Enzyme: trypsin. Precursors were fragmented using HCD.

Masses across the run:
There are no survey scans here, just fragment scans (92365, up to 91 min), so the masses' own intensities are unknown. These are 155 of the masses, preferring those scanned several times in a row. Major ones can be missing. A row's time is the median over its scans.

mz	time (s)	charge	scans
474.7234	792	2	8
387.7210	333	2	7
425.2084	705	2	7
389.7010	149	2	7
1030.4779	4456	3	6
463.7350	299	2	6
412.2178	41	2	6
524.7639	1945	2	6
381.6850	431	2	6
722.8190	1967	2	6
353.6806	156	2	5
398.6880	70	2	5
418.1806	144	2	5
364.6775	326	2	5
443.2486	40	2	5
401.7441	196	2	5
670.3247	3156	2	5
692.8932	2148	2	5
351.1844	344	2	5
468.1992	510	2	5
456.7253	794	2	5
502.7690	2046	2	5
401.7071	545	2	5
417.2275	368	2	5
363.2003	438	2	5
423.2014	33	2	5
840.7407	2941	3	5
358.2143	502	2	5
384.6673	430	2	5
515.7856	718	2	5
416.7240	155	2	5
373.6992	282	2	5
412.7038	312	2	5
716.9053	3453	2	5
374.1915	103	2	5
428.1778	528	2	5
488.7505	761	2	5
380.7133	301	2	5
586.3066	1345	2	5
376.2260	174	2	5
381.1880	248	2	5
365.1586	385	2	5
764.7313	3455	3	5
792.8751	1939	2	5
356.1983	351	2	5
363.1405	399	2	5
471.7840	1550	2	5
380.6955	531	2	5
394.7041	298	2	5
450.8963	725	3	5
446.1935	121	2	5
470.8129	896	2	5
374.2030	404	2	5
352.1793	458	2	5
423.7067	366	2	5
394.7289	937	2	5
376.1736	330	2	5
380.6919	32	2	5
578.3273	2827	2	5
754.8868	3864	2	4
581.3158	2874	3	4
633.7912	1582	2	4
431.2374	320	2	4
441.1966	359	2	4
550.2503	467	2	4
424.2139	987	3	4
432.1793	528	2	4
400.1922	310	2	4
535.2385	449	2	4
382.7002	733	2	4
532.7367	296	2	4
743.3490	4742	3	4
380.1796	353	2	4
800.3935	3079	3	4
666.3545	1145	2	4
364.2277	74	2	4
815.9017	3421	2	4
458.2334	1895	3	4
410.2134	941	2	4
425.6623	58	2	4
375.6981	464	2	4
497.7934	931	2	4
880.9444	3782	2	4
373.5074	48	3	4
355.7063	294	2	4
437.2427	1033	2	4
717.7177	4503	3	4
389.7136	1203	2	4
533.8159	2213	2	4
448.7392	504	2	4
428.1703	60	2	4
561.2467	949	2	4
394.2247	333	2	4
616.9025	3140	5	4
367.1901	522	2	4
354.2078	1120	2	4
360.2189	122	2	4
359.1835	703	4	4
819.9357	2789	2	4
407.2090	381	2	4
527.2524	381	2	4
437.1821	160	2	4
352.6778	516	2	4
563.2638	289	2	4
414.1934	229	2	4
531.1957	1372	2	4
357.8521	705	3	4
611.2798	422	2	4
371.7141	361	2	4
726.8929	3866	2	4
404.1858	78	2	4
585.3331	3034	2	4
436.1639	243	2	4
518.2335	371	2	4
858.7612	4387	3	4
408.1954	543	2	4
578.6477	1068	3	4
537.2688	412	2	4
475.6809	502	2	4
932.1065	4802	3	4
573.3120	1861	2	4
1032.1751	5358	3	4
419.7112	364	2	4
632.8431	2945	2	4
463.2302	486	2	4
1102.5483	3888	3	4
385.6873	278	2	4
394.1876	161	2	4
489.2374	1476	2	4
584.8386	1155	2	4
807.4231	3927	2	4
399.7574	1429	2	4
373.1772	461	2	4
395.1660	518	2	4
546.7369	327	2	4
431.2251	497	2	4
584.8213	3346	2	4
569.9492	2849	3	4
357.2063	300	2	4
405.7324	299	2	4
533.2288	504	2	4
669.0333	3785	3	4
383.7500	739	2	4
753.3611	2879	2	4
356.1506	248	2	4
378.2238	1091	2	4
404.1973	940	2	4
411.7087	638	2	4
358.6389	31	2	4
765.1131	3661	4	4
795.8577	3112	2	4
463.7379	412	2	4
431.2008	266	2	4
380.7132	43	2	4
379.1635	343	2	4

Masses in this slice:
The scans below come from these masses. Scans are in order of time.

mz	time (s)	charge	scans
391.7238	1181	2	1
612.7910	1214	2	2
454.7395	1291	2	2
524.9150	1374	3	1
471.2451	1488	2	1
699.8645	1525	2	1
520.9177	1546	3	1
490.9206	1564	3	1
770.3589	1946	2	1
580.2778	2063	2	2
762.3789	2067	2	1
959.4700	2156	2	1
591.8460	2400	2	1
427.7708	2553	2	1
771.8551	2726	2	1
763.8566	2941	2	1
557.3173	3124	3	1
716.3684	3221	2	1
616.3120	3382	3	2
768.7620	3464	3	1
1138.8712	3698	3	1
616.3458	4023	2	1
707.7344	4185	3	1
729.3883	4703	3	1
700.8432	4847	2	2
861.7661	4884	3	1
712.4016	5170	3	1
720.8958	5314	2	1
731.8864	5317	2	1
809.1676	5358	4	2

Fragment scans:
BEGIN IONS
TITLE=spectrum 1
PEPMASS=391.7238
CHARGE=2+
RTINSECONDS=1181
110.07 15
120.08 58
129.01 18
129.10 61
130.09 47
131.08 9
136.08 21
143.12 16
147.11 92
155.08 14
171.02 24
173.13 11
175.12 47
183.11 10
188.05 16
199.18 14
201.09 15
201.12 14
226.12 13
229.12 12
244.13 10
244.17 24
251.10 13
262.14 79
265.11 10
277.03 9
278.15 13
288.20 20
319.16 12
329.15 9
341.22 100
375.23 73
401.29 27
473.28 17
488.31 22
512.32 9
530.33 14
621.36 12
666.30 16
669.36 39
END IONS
Fragment annotation: {"129.10": "y1-H2O+", "130.09": "y1-NH3+", "147.11": "y1+", "201.12": "a2+", "229.12": "b2+", "244.17": "y2+", "329.15": "internal-DVN", "341.22": "y3+", "669.36": "y6+"}
Peptide call: IDVNPPK, probable

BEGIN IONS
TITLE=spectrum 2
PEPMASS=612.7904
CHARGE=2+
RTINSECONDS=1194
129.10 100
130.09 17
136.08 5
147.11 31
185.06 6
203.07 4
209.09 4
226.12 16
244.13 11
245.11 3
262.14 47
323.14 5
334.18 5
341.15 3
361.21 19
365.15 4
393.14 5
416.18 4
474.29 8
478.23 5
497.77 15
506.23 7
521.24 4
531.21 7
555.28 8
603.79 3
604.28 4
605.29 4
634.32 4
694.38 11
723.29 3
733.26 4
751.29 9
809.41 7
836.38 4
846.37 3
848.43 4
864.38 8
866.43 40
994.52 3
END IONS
Fragment annotation: {"129.10": "y1-H2O+", "130.09": "y1-NH3+", "136.08": "Imm-Y", "147.11": "y1+", "203.07": "a2+", "244.13": "y2-H2O+", "262.14": "y2+", "334.18": "internal-GYL", "341.15": "b3-H2O+", "361.21": "y3+", "393.14": "internal-GDGY", "416.18": "b4+", "474.29": "y4+", "497.77": "y9++", "531.21": "b5+", "555.28": "y10++", "603.79": "precursor-H2O++", "604.28": "precursor-NH3++", "694.38": "y6+", "723.29": "a7+", "751.29": "b7+", "809.41": "y7+", "836.38": "a8+", "846.37": "b8-H2O+", "848.43": "y8-H2O+", "864.38": "b8+", "866.43": "y8+", "994.52": "y9+"}
Peptide call: DDKGDGYLVDK, confident

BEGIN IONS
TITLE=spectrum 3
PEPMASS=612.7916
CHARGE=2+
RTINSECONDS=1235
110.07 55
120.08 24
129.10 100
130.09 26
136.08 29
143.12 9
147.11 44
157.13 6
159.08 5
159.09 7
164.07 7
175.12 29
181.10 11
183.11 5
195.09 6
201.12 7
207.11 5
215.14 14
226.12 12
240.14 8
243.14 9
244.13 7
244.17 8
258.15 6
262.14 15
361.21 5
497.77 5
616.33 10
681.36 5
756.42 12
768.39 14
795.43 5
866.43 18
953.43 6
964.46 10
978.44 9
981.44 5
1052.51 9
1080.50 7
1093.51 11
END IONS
The same precursor as scan 2. The peaks in common include scan 2's y1+, y2+, y3+, y8+ and y9++.
Fragment annotation: {"129.10": "y1-H2O+", "130.09": "y1-NH3+", "136.08": "Imm-Y", "147.11": "y1+", "244.13": "y2-H2O+", "262.14": "y2+", "361.21": "y3+", "497.77": "y9++", "866.43": "y8+"}
Peptide call: DDKGDGYLVDK, confident

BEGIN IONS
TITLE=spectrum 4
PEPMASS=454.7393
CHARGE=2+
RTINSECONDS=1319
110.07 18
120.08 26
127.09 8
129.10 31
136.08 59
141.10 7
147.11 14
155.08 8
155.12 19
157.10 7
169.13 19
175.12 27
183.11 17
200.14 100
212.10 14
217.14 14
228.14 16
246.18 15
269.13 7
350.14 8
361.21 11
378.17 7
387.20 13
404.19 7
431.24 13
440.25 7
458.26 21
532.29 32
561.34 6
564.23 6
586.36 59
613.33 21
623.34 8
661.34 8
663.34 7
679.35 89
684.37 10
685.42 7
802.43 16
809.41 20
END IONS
Fragment annotation: {"129.10": "a2+", "136.08": "Imm-Y", "147.11": "y1+", "157.10": "b2+", "246.18": "y2+", "350.14": "internal-GEY", "361.21": "y3+", "378.17": "internal-YVD", "623.34": "y5+", "809.41": "y7+"}
Peptide call: VGEYVDVK, likely or IGDYVDVK, unlikely
The evidence is split between these peptides.

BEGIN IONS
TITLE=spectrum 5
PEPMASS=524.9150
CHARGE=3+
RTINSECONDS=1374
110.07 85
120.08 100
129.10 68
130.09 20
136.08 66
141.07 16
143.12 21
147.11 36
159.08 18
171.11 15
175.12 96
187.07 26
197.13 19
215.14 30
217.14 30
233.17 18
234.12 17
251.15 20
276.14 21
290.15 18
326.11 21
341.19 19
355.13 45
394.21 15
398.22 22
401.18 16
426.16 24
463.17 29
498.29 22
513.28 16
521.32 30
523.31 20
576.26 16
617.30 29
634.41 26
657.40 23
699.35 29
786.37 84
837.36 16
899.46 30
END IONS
Fragment annotation: {"110.07": "Imm-H", "129.10": "y1-H2O+", "130.09": "y1-NH3+", "147.11": "y1+", "159.08": "a2+", "187.07": "b2+", "355.13": "b4-H2O+", "426.16": "b5-H2O+", "513.28": "y5+", "699.35": "y7+", "786.37": "y8+", "899.46": "y9+"}
Peptide call: EGADAVMLSGETAHGK, probable

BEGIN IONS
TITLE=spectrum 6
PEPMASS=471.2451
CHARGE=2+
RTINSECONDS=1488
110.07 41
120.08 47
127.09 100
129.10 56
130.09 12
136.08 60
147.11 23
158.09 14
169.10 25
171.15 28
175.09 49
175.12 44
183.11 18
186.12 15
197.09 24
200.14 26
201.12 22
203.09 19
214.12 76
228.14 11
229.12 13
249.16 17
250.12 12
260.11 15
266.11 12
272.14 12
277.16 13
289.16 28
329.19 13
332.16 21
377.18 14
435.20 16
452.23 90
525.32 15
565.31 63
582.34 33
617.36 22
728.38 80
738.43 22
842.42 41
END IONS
Fragment annotation: {"136.08": "Imm-Y", "158.09": "y1-NH3+", "175.12": "y1+", "186.12": "a2+", "197.09": "b2-NH3+", "214.12": "b2+", "249.16": "internal-YL-CO", "272.14": "y3-NH3+", "277.16": "internal-YL", "289.16": "y3+", "377.18": "b3+", "435.20": "y4-NH3+", "452.23": "y4+", "565.31": "y5+", "728.38": "y6+", "842.42": "y7+"}
Peptide call: VNYLYGGR, confident

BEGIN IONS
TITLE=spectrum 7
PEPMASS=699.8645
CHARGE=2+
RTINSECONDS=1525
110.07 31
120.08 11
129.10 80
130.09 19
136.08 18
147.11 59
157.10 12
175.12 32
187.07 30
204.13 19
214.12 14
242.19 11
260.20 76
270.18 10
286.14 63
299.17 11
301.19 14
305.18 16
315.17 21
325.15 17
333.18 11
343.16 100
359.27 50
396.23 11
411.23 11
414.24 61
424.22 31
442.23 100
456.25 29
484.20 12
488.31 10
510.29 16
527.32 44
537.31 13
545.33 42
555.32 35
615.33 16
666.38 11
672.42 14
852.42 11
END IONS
Fragment annotation: {"110.07": "Imm-H", "129.10": "y1-H2O+", "130.09": "y1-NH3+", "147.11": "y1+", "204.13": "y2+", "305.18": "y3+", "852.42": "b8+"}
Peptide call: STGLHQLDIETGK, probable

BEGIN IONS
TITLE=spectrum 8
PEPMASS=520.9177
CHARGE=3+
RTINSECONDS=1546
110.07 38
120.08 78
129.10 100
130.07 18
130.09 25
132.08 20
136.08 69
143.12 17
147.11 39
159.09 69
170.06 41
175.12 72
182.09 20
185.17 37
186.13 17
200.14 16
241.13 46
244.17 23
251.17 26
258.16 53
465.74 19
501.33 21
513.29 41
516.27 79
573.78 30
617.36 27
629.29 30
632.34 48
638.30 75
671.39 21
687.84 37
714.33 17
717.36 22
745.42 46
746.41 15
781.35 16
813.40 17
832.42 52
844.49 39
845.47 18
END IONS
Fragment annotation: {"159.09": "Imm-W", "175.12": "y1+", "251.17": "y4++", "258.16": "a2+", "465.74": "y9++", "501.33": "y4+", "516.27": "y10++", "573.78": "y11++", "629.29": "y12-H2O++", "638.30": "y12++", "687.84": "y13++"}
Peptide call: WVEDTGGAEDIGRR, confident

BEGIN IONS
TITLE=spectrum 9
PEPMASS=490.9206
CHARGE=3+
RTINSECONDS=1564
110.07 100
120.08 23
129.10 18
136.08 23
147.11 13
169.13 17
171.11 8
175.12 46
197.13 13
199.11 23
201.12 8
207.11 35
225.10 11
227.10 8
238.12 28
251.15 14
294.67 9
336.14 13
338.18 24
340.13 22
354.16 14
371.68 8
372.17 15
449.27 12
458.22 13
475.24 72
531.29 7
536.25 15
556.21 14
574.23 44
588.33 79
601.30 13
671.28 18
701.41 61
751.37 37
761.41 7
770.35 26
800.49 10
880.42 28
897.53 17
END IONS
Fragment annotation: {"110.07": "Imm-H", "120.08": "Imm-F", "136.08": "Imm-Y", "169.13": "internal-PV-CO", "175.12": "y1+", "197.13": "internal-PV", "238.12": "y3++", "251.15": "internal-LH", "294.67": "y4++", "336.14": "b6++", "338.18": "y2+", "354.16": "b3-H2O+", "372.17": "b3+", "449.27": "y7++", "458.22": "y3-NH3+", "475.24": "y3+", "556.21": "b5-H2O+", "574.23": "b5+", "588.33": "y4+", "671.28": "b6+", "701.41": "y5+", "770.35": "b7+", "897.53": "y7+"}
Peptide call: AFH(ox)SDPVILHYR, likely

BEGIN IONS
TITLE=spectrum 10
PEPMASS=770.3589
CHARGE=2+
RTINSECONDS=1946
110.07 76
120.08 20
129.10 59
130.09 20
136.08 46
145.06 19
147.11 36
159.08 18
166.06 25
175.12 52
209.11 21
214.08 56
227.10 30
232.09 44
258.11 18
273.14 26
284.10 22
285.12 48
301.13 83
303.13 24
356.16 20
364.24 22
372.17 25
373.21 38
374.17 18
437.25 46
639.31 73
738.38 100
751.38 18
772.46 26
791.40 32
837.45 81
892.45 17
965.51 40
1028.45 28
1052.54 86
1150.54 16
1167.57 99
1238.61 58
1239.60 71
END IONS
Fragment annotation: {"110.07": "Imm-H", "120.08": "Imm-F", "129.10": "y1-H2O+", "130.09": "y1-NH3+", "136.08": "Imm-Y", "147.11": "y1+", "273.14": "a2+", "301.13": "b2+", "372.17": "b3+", "373.21": "y3+", "791.40": "y7+", "892.45": "y8+", "1150.54": "y10-H2O+", "1239.60": "y11+"}
Peptide call: YHAEFTPSFSPEK, confident

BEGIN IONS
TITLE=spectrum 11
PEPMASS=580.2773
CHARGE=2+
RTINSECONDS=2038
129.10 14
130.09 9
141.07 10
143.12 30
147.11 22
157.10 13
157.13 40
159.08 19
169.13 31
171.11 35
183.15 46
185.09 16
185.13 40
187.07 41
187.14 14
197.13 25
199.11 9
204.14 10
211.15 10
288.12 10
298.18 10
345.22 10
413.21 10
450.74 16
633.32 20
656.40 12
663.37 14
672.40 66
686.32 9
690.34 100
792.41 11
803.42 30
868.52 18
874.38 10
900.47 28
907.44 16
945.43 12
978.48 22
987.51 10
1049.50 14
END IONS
Fragment annotation: {"129.10": "y1-H2O+", "130.09": "y1-NH3+", "147.11": "y1+", "187.14": "a2+", "197.13": "b2-H2O+", "686.32": "y6+", "874.38": "y8+", "945.43": "y9+"}
Peptide call: ITAGMSSMSFK, probable

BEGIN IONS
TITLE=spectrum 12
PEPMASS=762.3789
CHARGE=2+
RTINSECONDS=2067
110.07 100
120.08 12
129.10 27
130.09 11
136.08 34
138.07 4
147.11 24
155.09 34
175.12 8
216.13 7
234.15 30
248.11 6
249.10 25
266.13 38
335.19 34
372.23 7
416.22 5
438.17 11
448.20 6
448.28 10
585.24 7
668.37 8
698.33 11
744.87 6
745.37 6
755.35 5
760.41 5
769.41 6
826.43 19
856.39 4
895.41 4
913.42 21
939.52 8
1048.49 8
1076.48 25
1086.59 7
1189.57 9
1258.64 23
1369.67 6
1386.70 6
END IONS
Fragment annotation: {"110.07": "Imm-H", "120.08": "Imm-F", "129.10": "y1-H2O+", "130.09": "y1-NH3+", "136.08": "Imm-Y", "147.11": "y1+", "216.13": "y2-H2O+", "234.15": "y2+", "248.11": "b2-H2O+", "249.10": "b2-NH3+", "266.13": "b2+", "335.19": "y3+", "438.17": "b4+", "448.28": "y4+", "585.24": "b5+", "668.37": "y6+", "698.33": "b6+", "755.35": "b7+", "769.41": "y7+", "826.43": "y8+", "856.39": "b8+", "895.41": "b9-H2O+", "913.42": "b9+", "939.52": "y9+", "1048.49": "a10+", "1076.48": "b10+", "1086.59": "y10+", "1189.57": "b11+", "1258.64": "y12+", "1369.67": "y13-NH3+", "1386.70": "y13+"}
Peptide call: HQGDFLGTGYITSK, confident

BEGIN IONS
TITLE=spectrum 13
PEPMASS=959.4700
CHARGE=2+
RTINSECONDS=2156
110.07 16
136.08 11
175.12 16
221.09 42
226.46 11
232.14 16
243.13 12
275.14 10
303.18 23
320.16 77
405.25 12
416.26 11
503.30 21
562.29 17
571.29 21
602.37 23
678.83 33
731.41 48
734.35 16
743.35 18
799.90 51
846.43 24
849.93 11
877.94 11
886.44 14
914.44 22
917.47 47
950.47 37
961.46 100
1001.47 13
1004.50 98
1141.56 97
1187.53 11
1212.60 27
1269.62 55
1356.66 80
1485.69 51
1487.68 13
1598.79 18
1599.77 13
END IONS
Fragment annotation: {"110.07": "Imm-H", "136.08": "Imm-Y", "175.12": "y1+", "221.09": "b2+", "232.14": "y2+", "243.13": "internal-LE", "303.18": "y3+", "320.16": "b3+", "416.26": "y4+", "503.30": "y5+", "562.29": "b5+", "571.29": "y11++", "602.37": "y6+", "678.83": "y14++", "731.41": "y7+", "734.35": "y15-H2O++", "743.35": "y15++", "799.90": "y16++", "846.43": "y8+", "877.94": "y18++", "914.44": "b9+", "917.47": "y9+", "950.47": "precursor-H2O++", "1001.47": "b10+", "1004.50": "y10+", "1141.56": "y11+", "1187.53": "b12+", "1212.60": "y12+", "1269.62": "y13+", "1356.66": "y14+", "1485.69": "y15+", "1598.79": "y16+"}
Peptide call: YGVLESGAHSADEVSLAGR, confident

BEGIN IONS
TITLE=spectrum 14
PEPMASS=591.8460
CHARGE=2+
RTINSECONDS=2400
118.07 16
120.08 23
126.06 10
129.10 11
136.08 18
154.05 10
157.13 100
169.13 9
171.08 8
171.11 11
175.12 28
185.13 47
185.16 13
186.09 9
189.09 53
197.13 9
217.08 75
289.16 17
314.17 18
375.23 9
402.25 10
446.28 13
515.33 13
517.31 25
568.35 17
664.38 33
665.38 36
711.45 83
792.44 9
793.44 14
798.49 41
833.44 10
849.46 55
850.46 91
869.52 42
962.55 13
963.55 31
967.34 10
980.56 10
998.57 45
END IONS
Fragment annotation: {"157.13": "a2+", "169.13": "internal-PV-CO", "171.11": "internal-IG", "175.12": "y1+", "185.13": "b2+", "197.13": "internal-PV", "289.16": "y3+", "314.17": "b3+", "402.25": "y4+", "515.33": "y5+", "711.45": "y7+", "798.49": "y8+", "869.52": "y9+", "980.56": "y10-H2O+", "998.57": "y10+"}
Peptide call: AIEASPVLIGGR, confident

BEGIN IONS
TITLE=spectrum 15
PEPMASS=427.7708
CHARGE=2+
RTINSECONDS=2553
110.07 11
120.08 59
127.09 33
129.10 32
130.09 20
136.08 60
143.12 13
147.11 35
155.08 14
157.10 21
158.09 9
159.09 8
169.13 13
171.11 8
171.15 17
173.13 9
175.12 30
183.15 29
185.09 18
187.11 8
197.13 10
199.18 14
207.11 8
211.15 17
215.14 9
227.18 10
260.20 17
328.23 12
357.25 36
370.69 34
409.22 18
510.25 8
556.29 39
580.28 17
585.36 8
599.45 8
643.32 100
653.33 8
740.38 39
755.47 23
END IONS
Fragment annotation: {"129.10": "a2+", "130.09": "y1-NH3+", "147.11": "y1+", "157.10": "b2+", "260.20": "y2+", "357.25": "y3+", "585.36": "y5+", "755.47": "y7+"}
Peptide call: VGIIDPLK, confident

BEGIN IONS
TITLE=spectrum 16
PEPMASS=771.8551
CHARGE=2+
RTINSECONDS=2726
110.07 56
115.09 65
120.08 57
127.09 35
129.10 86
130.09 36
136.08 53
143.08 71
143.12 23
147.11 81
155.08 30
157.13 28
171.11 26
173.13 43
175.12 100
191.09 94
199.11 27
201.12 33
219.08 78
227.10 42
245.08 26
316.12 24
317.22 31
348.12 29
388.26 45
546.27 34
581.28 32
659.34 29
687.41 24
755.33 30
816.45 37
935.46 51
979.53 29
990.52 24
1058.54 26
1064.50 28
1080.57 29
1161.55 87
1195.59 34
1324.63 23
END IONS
Fragment annotation: -
Peptide call: no reliable match

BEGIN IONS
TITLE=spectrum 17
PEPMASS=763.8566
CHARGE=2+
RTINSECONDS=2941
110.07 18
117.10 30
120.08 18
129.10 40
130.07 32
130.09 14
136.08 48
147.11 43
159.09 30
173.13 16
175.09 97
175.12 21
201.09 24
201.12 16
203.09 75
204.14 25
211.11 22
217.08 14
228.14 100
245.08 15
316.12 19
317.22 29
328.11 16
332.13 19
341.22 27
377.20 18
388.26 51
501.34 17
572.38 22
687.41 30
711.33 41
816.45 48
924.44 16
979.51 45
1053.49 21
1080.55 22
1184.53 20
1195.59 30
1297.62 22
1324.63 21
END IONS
Fragment annotation: -
Peptide call: unknown

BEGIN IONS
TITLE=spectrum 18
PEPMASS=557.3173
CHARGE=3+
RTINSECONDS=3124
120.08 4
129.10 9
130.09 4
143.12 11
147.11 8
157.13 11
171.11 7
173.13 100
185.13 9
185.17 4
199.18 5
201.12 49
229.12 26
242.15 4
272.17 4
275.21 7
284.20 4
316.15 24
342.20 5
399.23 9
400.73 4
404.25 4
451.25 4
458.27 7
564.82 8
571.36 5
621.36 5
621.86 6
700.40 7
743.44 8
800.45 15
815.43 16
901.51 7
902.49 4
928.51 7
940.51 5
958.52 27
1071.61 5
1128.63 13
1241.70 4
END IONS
Fragment annotation: {"129.10": "y1-H2O+", "130.09": "y1-NH3+", "143.12": "internal-LG-CO", "147.11": "y1+", "171.11": "internal-LG", "173.13": "a2+", "201.12": "b2+", "229.12": "internal-LD", "275.21": "y2+", "284.20": "internal-ILG", "316.15": "b3+", "342.20": "internal-LDI", "399.23": "internal-DILG", "400.73": "y7++", "404.25": "y3+", "451.25": "y8++", "564.82": "y11++", "621.36": "y12++", "621.86": "y12++ isotope", "743.44": "y6+", "800.45": "y7+", "901.51": "y8+", "940.51": "y9-H2O+", "958.52": "y9+", "1071.61": "y10+", "1128.63": "y11+", "1241.70": "y12+"}
Peptide call: SLDILGLGTGPEIEKK, confident

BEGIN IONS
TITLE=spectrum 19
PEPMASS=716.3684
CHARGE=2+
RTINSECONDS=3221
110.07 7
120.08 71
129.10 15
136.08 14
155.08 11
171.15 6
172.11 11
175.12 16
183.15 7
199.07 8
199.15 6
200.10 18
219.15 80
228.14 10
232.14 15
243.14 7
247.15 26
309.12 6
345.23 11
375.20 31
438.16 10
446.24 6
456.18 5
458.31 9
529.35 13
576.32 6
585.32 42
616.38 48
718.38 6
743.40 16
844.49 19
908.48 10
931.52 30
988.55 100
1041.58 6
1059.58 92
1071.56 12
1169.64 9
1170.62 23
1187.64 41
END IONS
Fragment annotation: {"120.08": "Imm-F", "129.10": "a2+", "136.08": "Imm-Y", "175.12": "y1+", "375.20": "y3+", "908.48": "y8+", "1071.56": "y9+"}
Peptide call: GVGFYSAYLVAER, possible or AEHYSSAIDLLGR, unlikely
The evidence is split between these peptides.

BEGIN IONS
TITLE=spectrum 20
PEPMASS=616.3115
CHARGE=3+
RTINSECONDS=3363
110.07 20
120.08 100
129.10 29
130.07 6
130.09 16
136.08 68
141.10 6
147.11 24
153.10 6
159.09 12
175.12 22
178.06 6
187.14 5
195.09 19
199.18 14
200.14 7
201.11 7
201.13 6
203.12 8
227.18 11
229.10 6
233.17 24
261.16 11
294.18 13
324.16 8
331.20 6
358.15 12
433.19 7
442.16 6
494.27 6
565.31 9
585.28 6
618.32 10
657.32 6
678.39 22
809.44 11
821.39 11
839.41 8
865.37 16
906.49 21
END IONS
Fragment annotation: {"129.10": "y1-H2O+", "130.09": "y1-NH3+", "136.08": "Imm-Y", "147.11": "y1+", "199.18": "a2+", "227.18": "b2+", "261.16": "y2+", "294.18": "internal-VPP", "324.16": "internal-PPE", "433.19": "y7++", "442.16": "internal-PDND", "494.27": "internal-PPELG", "657.32": "internal-PPELGY", "865.37": "y7+"}
Peptide call: IIVPPELGYPDNDYNK, probable

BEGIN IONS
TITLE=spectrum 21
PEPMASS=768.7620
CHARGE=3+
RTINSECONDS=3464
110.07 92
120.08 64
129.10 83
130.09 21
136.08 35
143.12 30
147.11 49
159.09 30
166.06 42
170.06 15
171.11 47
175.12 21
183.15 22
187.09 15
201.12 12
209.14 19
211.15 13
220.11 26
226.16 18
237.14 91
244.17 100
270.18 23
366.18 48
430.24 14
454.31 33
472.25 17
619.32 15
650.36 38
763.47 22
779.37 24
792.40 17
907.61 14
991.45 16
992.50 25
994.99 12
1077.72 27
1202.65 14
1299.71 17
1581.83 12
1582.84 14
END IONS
Fragment annotation: {"110.07": "Imm-H", "129.10": "y1-H2O+", "130.09": "y1-NH3+", "143.12": "internal-GI-CO", "147.11": "y1+", "171.11": "internal-GI", "183.15": "internal-LP-CO", "209.14": "a2+", "211.15": "internal-LP", "226.16": "y2-H2O+", "237.14": "b2+", "244.17": "y2+", "366.18": "b3+", "454.31": "y4+", "619.32": "internal-PDVHGI", "763.47": "y14++", "779.37": "b7+", "991.45": "b9+"}
Peptide call: VHELNADPDVHGILVQLPLPK, probable

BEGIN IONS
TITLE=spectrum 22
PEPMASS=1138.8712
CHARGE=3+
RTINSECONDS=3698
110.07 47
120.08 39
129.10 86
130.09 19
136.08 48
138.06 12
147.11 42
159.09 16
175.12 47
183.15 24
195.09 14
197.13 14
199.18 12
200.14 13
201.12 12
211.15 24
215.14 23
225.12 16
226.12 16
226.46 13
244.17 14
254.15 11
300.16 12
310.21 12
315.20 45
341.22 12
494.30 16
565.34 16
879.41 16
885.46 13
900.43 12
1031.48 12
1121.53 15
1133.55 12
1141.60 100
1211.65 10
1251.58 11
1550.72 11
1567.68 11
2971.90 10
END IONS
Fragment annotation: {"120.08": "b2-NH3++", "129.10": "y1-H2O+", "130.09": "y1-NH3+", "136.08": "Imm-Y", "147.11": "y1+", "159.09": "Imm-W", "200.14": "y2-H2O+", "201.12": "y2-NH3+", "315.20": "y3+", "341.22": "internal-AGVI", "885.46": "y9+", "900.43": "b7+", "1031.48": "b8+", "1550.72": "b27++", "1567.68": "b13+"}
Peptide call: VREAEWEMGYNAMTDKYENLVDAGVIDPAK, possible

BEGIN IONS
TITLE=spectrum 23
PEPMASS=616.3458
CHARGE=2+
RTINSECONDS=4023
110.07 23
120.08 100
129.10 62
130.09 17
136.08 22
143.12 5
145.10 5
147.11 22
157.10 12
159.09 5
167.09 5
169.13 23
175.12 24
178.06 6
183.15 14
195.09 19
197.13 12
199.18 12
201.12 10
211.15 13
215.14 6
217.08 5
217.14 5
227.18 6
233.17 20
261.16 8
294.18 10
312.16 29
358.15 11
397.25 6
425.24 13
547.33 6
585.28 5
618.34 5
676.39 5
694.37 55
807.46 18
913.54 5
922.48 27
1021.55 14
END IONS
Fragment annotation: {"120.08": "Imm-F", "169.13": "internal-PV-CO", "175.12": "y1+", "183.15": "a2+", "197.13": "internal-PV", "211.15": "b2+", "312.16": "internal-PVD", "397.25": "a4+", "425.24": "b4+", "694.37": "y6+", "807.46": "y7+", "922.48": "y8+", "1021.55": "y9+"}
Peptide call: LPVDLPGFAFR, confident

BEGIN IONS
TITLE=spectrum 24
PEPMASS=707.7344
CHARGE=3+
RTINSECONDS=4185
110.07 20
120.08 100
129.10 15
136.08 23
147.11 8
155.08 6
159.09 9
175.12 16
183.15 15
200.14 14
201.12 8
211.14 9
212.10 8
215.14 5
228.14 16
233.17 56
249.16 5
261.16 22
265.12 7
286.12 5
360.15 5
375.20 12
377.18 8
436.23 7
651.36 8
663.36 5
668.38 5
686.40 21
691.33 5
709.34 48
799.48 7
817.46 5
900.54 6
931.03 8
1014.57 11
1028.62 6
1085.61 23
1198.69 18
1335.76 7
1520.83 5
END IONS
Fragment annotation: {"110.07": "Imm-H", "120.08": "Imm-F", "175.12": "y1+", "200.14": "internal-IN-CO", "215.14": "internal-TI", "228.14": "internal-IN", "233.17": "a2+", "261.16": "b2+", "375.20": "b3+", "436.23": "internal-INAH", "668.38": "y12++", "686.40": "y6+", "799.48": "y7+", "817.46": "y15++", "900.54": "y8+", "931.03": "y17++", "1014.57": "y9+", "1085.61": "y10+", "1198.69": "y11+", "1335.76": "y12+", "1520.83": "y14+"}
Peptide call: FINIINAHLANTIGNLLNR, confident

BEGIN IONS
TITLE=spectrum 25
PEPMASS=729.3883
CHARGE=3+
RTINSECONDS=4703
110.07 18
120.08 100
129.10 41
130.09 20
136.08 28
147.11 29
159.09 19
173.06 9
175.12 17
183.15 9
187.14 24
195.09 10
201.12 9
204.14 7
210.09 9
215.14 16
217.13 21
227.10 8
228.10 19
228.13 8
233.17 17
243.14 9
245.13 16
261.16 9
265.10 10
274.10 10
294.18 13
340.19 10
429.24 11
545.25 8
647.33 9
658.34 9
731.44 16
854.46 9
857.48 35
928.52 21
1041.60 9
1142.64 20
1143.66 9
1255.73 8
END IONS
Fragment annotation: {"120.08": "Imm-F", "129.10": "y1-H2O+", "130.09": "y1-NH3+", "147.11": "y1+", "159.09": "Imm-W", "173.06": "b2+", "187.14": "internal-LT-CO", "204.14": "y2+", "215.14": "internal-LT", "217.13": "internal-PF-CO", "228.13": "internal-NL", "245.13": "internal-PF", "274.10": "b3+", "429.24": "y8++", "658.34": "internal-PFWNL", "857.48": "y8+", "928.52": "y9+", "1041.60": "y10+", "1142.64": "y11+", "1255.73": "y12+"}
Peptide call: DGTPFWNLLTIAPIKDEAGK, confident

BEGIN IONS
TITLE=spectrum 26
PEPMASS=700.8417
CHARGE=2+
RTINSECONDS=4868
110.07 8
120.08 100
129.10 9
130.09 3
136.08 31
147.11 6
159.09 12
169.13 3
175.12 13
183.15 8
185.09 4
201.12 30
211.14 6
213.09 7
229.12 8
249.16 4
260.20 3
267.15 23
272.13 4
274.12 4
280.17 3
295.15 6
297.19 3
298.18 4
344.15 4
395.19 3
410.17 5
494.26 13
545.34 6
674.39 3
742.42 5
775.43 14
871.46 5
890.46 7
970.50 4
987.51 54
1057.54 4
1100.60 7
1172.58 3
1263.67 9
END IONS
Fragment annotation: {"120.08": "Imm-F", "129.10": "y1-H2O+", "130.09": "y1-NH3+", "147.11": "y1+", "159.09": "Imm-W", "201.12": "a2+", "229.12": "b2+", "260.20": "y2+", "267.15": "internal-FF-CO", "295.15": "internal-FF", "344.15": "b3+", "742.42": "y6+", "871.46": "y7+", "1057.54": "y8+", "1172.58": "y9+"}
Peptide call: DLDWESTFFLK, confident

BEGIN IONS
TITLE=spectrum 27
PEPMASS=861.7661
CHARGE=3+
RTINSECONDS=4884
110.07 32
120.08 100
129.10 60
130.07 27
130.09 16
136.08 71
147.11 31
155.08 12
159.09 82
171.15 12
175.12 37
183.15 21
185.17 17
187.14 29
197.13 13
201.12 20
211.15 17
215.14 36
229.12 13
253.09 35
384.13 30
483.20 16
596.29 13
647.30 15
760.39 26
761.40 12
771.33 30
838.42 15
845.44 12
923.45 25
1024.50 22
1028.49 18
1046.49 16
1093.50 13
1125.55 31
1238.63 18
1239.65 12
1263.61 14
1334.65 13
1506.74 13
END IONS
Fragment annotation: {"120.08": "Imm-F", "136.08": "Imm-Y", "159.09": "Imm-W", "175.12": "y1+", "183.15": "internal-PI-CO", "187.14": "internal-LT-CO", "197.13": "internal-LT-H2O", "201.12": "internal-IS", "211.15": "internal-PI", "215.14": "internal-LT", "229.12": "internal-LD", "647.30": "y5+", "760.39": "y6+", "923.45": "y7+", "1024.50": "y8+", "1028.49": "b10-H2O+", "1046.49": "b10+", "1125.55": "y9+", "1238.63": "y10+"}
Peptide call: FPISNSNAQSWLLTTYLDDELR, probable

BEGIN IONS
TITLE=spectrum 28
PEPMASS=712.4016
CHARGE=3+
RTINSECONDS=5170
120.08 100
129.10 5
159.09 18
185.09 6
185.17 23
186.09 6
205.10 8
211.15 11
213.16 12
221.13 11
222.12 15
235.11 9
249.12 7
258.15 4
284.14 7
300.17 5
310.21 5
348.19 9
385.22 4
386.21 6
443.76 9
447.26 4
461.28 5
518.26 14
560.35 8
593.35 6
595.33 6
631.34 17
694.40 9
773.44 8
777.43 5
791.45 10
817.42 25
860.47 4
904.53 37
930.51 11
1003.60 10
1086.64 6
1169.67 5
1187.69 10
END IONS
Fragment annotation: {"120.08": "Imm-F", "129.10": "y1-H2O+", "159.09": "Imm-W", "185.17": "a2+", "186.09": "internal-GQ", "213.16": "b2+", "235.11": "internal-SF", "258.15": "y2-NH3+", "348.19": "internal-SFL", "385.22": "y3-H2O+", "386.21": "y3-NH3+", "447.26": "b4+", "461.28": "internal-SFLI", "518.26": "y4+", "560.35": "b5+", "631.34": "y5+", "817.42": "y6+", "930.51": "y7+", "1187.69": "b11-H2O+"}
Peptide call: IVSFLIGQFSLLWIDQQK, probable

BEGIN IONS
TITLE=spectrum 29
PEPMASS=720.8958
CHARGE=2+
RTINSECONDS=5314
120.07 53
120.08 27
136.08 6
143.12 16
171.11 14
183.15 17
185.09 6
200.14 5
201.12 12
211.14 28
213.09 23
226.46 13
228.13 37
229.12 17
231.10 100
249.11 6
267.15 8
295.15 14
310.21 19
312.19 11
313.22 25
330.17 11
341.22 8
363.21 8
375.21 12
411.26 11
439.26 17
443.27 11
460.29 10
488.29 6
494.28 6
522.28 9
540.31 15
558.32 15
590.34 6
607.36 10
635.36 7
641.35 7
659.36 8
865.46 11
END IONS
Fragment annotation: {"120.07": "y1+", "120.08": "Imm-F", "143.12": "a2+", "171.11": "b2+", "183.15": "internal-PL-CO", "200.14": "a3+", "201.12": "internal-VE-CO", "211.14": "internal-PL", "228.13": "b3+", "229.12": "internal-VE", "231.10": "y2-H2O+", "249.11": "y2+", "267.15": "internal-FF-CO", "295.15": "internal-FF", "310.21": "internal-PLV", "312.19": "internal-TPL", "313.22": "a4+", "341.22": "b4+", "375.21": "internal-GGIF", "411.26": "internal-TPLV", "439.26": "internal-PLVE", "460.29": "a5+", "488.29": "b5+", "540.31": "y5-H2O+", "558.32": "y5+", "607.36": "a6+", "635.36": "b6+", "641.35": "y6-H2O+", "659.36": "y6+", "865.46": "b8-H2O+"}
Peptide call: LGGIFFFTPLVET, confident

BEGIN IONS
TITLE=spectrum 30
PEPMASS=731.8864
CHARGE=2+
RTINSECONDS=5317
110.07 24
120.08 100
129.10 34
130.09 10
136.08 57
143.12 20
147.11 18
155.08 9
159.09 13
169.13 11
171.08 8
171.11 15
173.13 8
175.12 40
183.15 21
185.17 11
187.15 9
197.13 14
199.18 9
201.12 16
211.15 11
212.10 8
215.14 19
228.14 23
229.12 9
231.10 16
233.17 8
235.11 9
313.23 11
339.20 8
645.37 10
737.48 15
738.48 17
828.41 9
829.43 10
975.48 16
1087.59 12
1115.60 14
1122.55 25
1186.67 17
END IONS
Fragment annotation: {"120.08": "Imm-F", "143.12": "a2+", "171.11": "b2+", "228.14": "b3+", "828.41": "y7+", "975.48": "y8+", "1122.55": "y9+"}
Peptide call: LGGIFFFTPLVET with a sodium ion in place of a proton (+21.982 Da) (unlocalised), possible or KAM(ox)LASLDELAER, unlikely
The evidence is split between these peptides.

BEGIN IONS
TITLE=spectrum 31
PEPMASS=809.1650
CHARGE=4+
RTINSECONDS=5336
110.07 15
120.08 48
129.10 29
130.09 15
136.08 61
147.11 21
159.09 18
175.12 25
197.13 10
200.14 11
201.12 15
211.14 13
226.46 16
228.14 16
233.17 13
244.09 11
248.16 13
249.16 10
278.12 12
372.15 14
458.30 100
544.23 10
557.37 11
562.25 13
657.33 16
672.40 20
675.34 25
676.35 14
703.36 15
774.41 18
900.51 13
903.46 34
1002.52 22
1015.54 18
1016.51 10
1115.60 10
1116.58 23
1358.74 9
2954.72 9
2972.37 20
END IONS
Fragment annotation: {"120.08": "Imm-F", "129.10": "y1-H2O+", "130.09": "y1-NH3+", "136.08": "Imm-Y", "147.11": "y1+", "197.13": "internal-VP", "200.14": "internal-NI-CO", "211.14": "internal-PL", "228.14": "internal-NI", "244.09": "internal-NE", "248.16": "y2+", "278.12": "internal-YN", "372.15": "internal-NEQ", "458.30": "y4+", "557.37": "y5+", "562.25": "b5+", "657.33": "b6-H2O+", "672.40": "y6+", "675.34": "b6+", "774.41": "b7+", "900.51": "y8+", "903.46": "b8+", "1002.52": "b9+", "1015.54": "y9+", "1115.60": "b10+", "1116.58": "y10+"}
Peptide call: PFSETLVEVLYNINEQLQTDDIDVPLTK, confident

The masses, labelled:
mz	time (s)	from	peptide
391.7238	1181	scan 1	IDVNPPK
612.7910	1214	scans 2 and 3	DDKGDGYLVDK
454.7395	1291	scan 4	VGEYVDVK (uncertain)
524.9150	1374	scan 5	EGADAVMLSGETAHGK
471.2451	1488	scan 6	VNYLYGGR
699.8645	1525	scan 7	STGLHQLDIETGK
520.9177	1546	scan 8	WVEDTGGAEDIGRR
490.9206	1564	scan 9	AFH(ox)SDPVILHYR (uncertain)
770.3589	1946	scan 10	YHAEFTPSFSPEK
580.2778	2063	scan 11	ITAGMSSMSFK
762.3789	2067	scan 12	HQGDFLGTGYITSK
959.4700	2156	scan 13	YGVLESGAHSADEVSLAGR
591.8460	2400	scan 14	AIEASPVLIGGR
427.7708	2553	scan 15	VGIIDPLK
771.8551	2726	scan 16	not assigned
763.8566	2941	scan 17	not assigned
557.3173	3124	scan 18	SLDILGLGTGPEIEKK
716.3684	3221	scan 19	GVGFYSAYLVAER (uncertain)
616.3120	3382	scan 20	IIVPPELGYPDNDYNK
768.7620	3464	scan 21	VHELNADPDVHGILVQLPLPK
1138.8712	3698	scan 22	VREAEWEMGYNAMTDKYENLVDAGVIDPAK (uncertain)
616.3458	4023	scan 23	LPVDLPGFAFR
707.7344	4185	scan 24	FINIINAHLANTIGNLLNR
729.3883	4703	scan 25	DGTPFWNLLTIAPIKDEAGK
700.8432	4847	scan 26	DLDWESTFFLK
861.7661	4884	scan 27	FPISNSNAQSWLLTTYLDDELR
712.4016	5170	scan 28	IVSFLIGQFSLLWIDQQK
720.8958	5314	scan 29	LGGIFFFTPLVET
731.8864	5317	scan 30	LGGIFFFTPLVET + a sodium ion in place of a proton (+21.982 Da) (site open) (only a guess)
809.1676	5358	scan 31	PFSETLVEVLYNINEQLQTDDIDVPLTK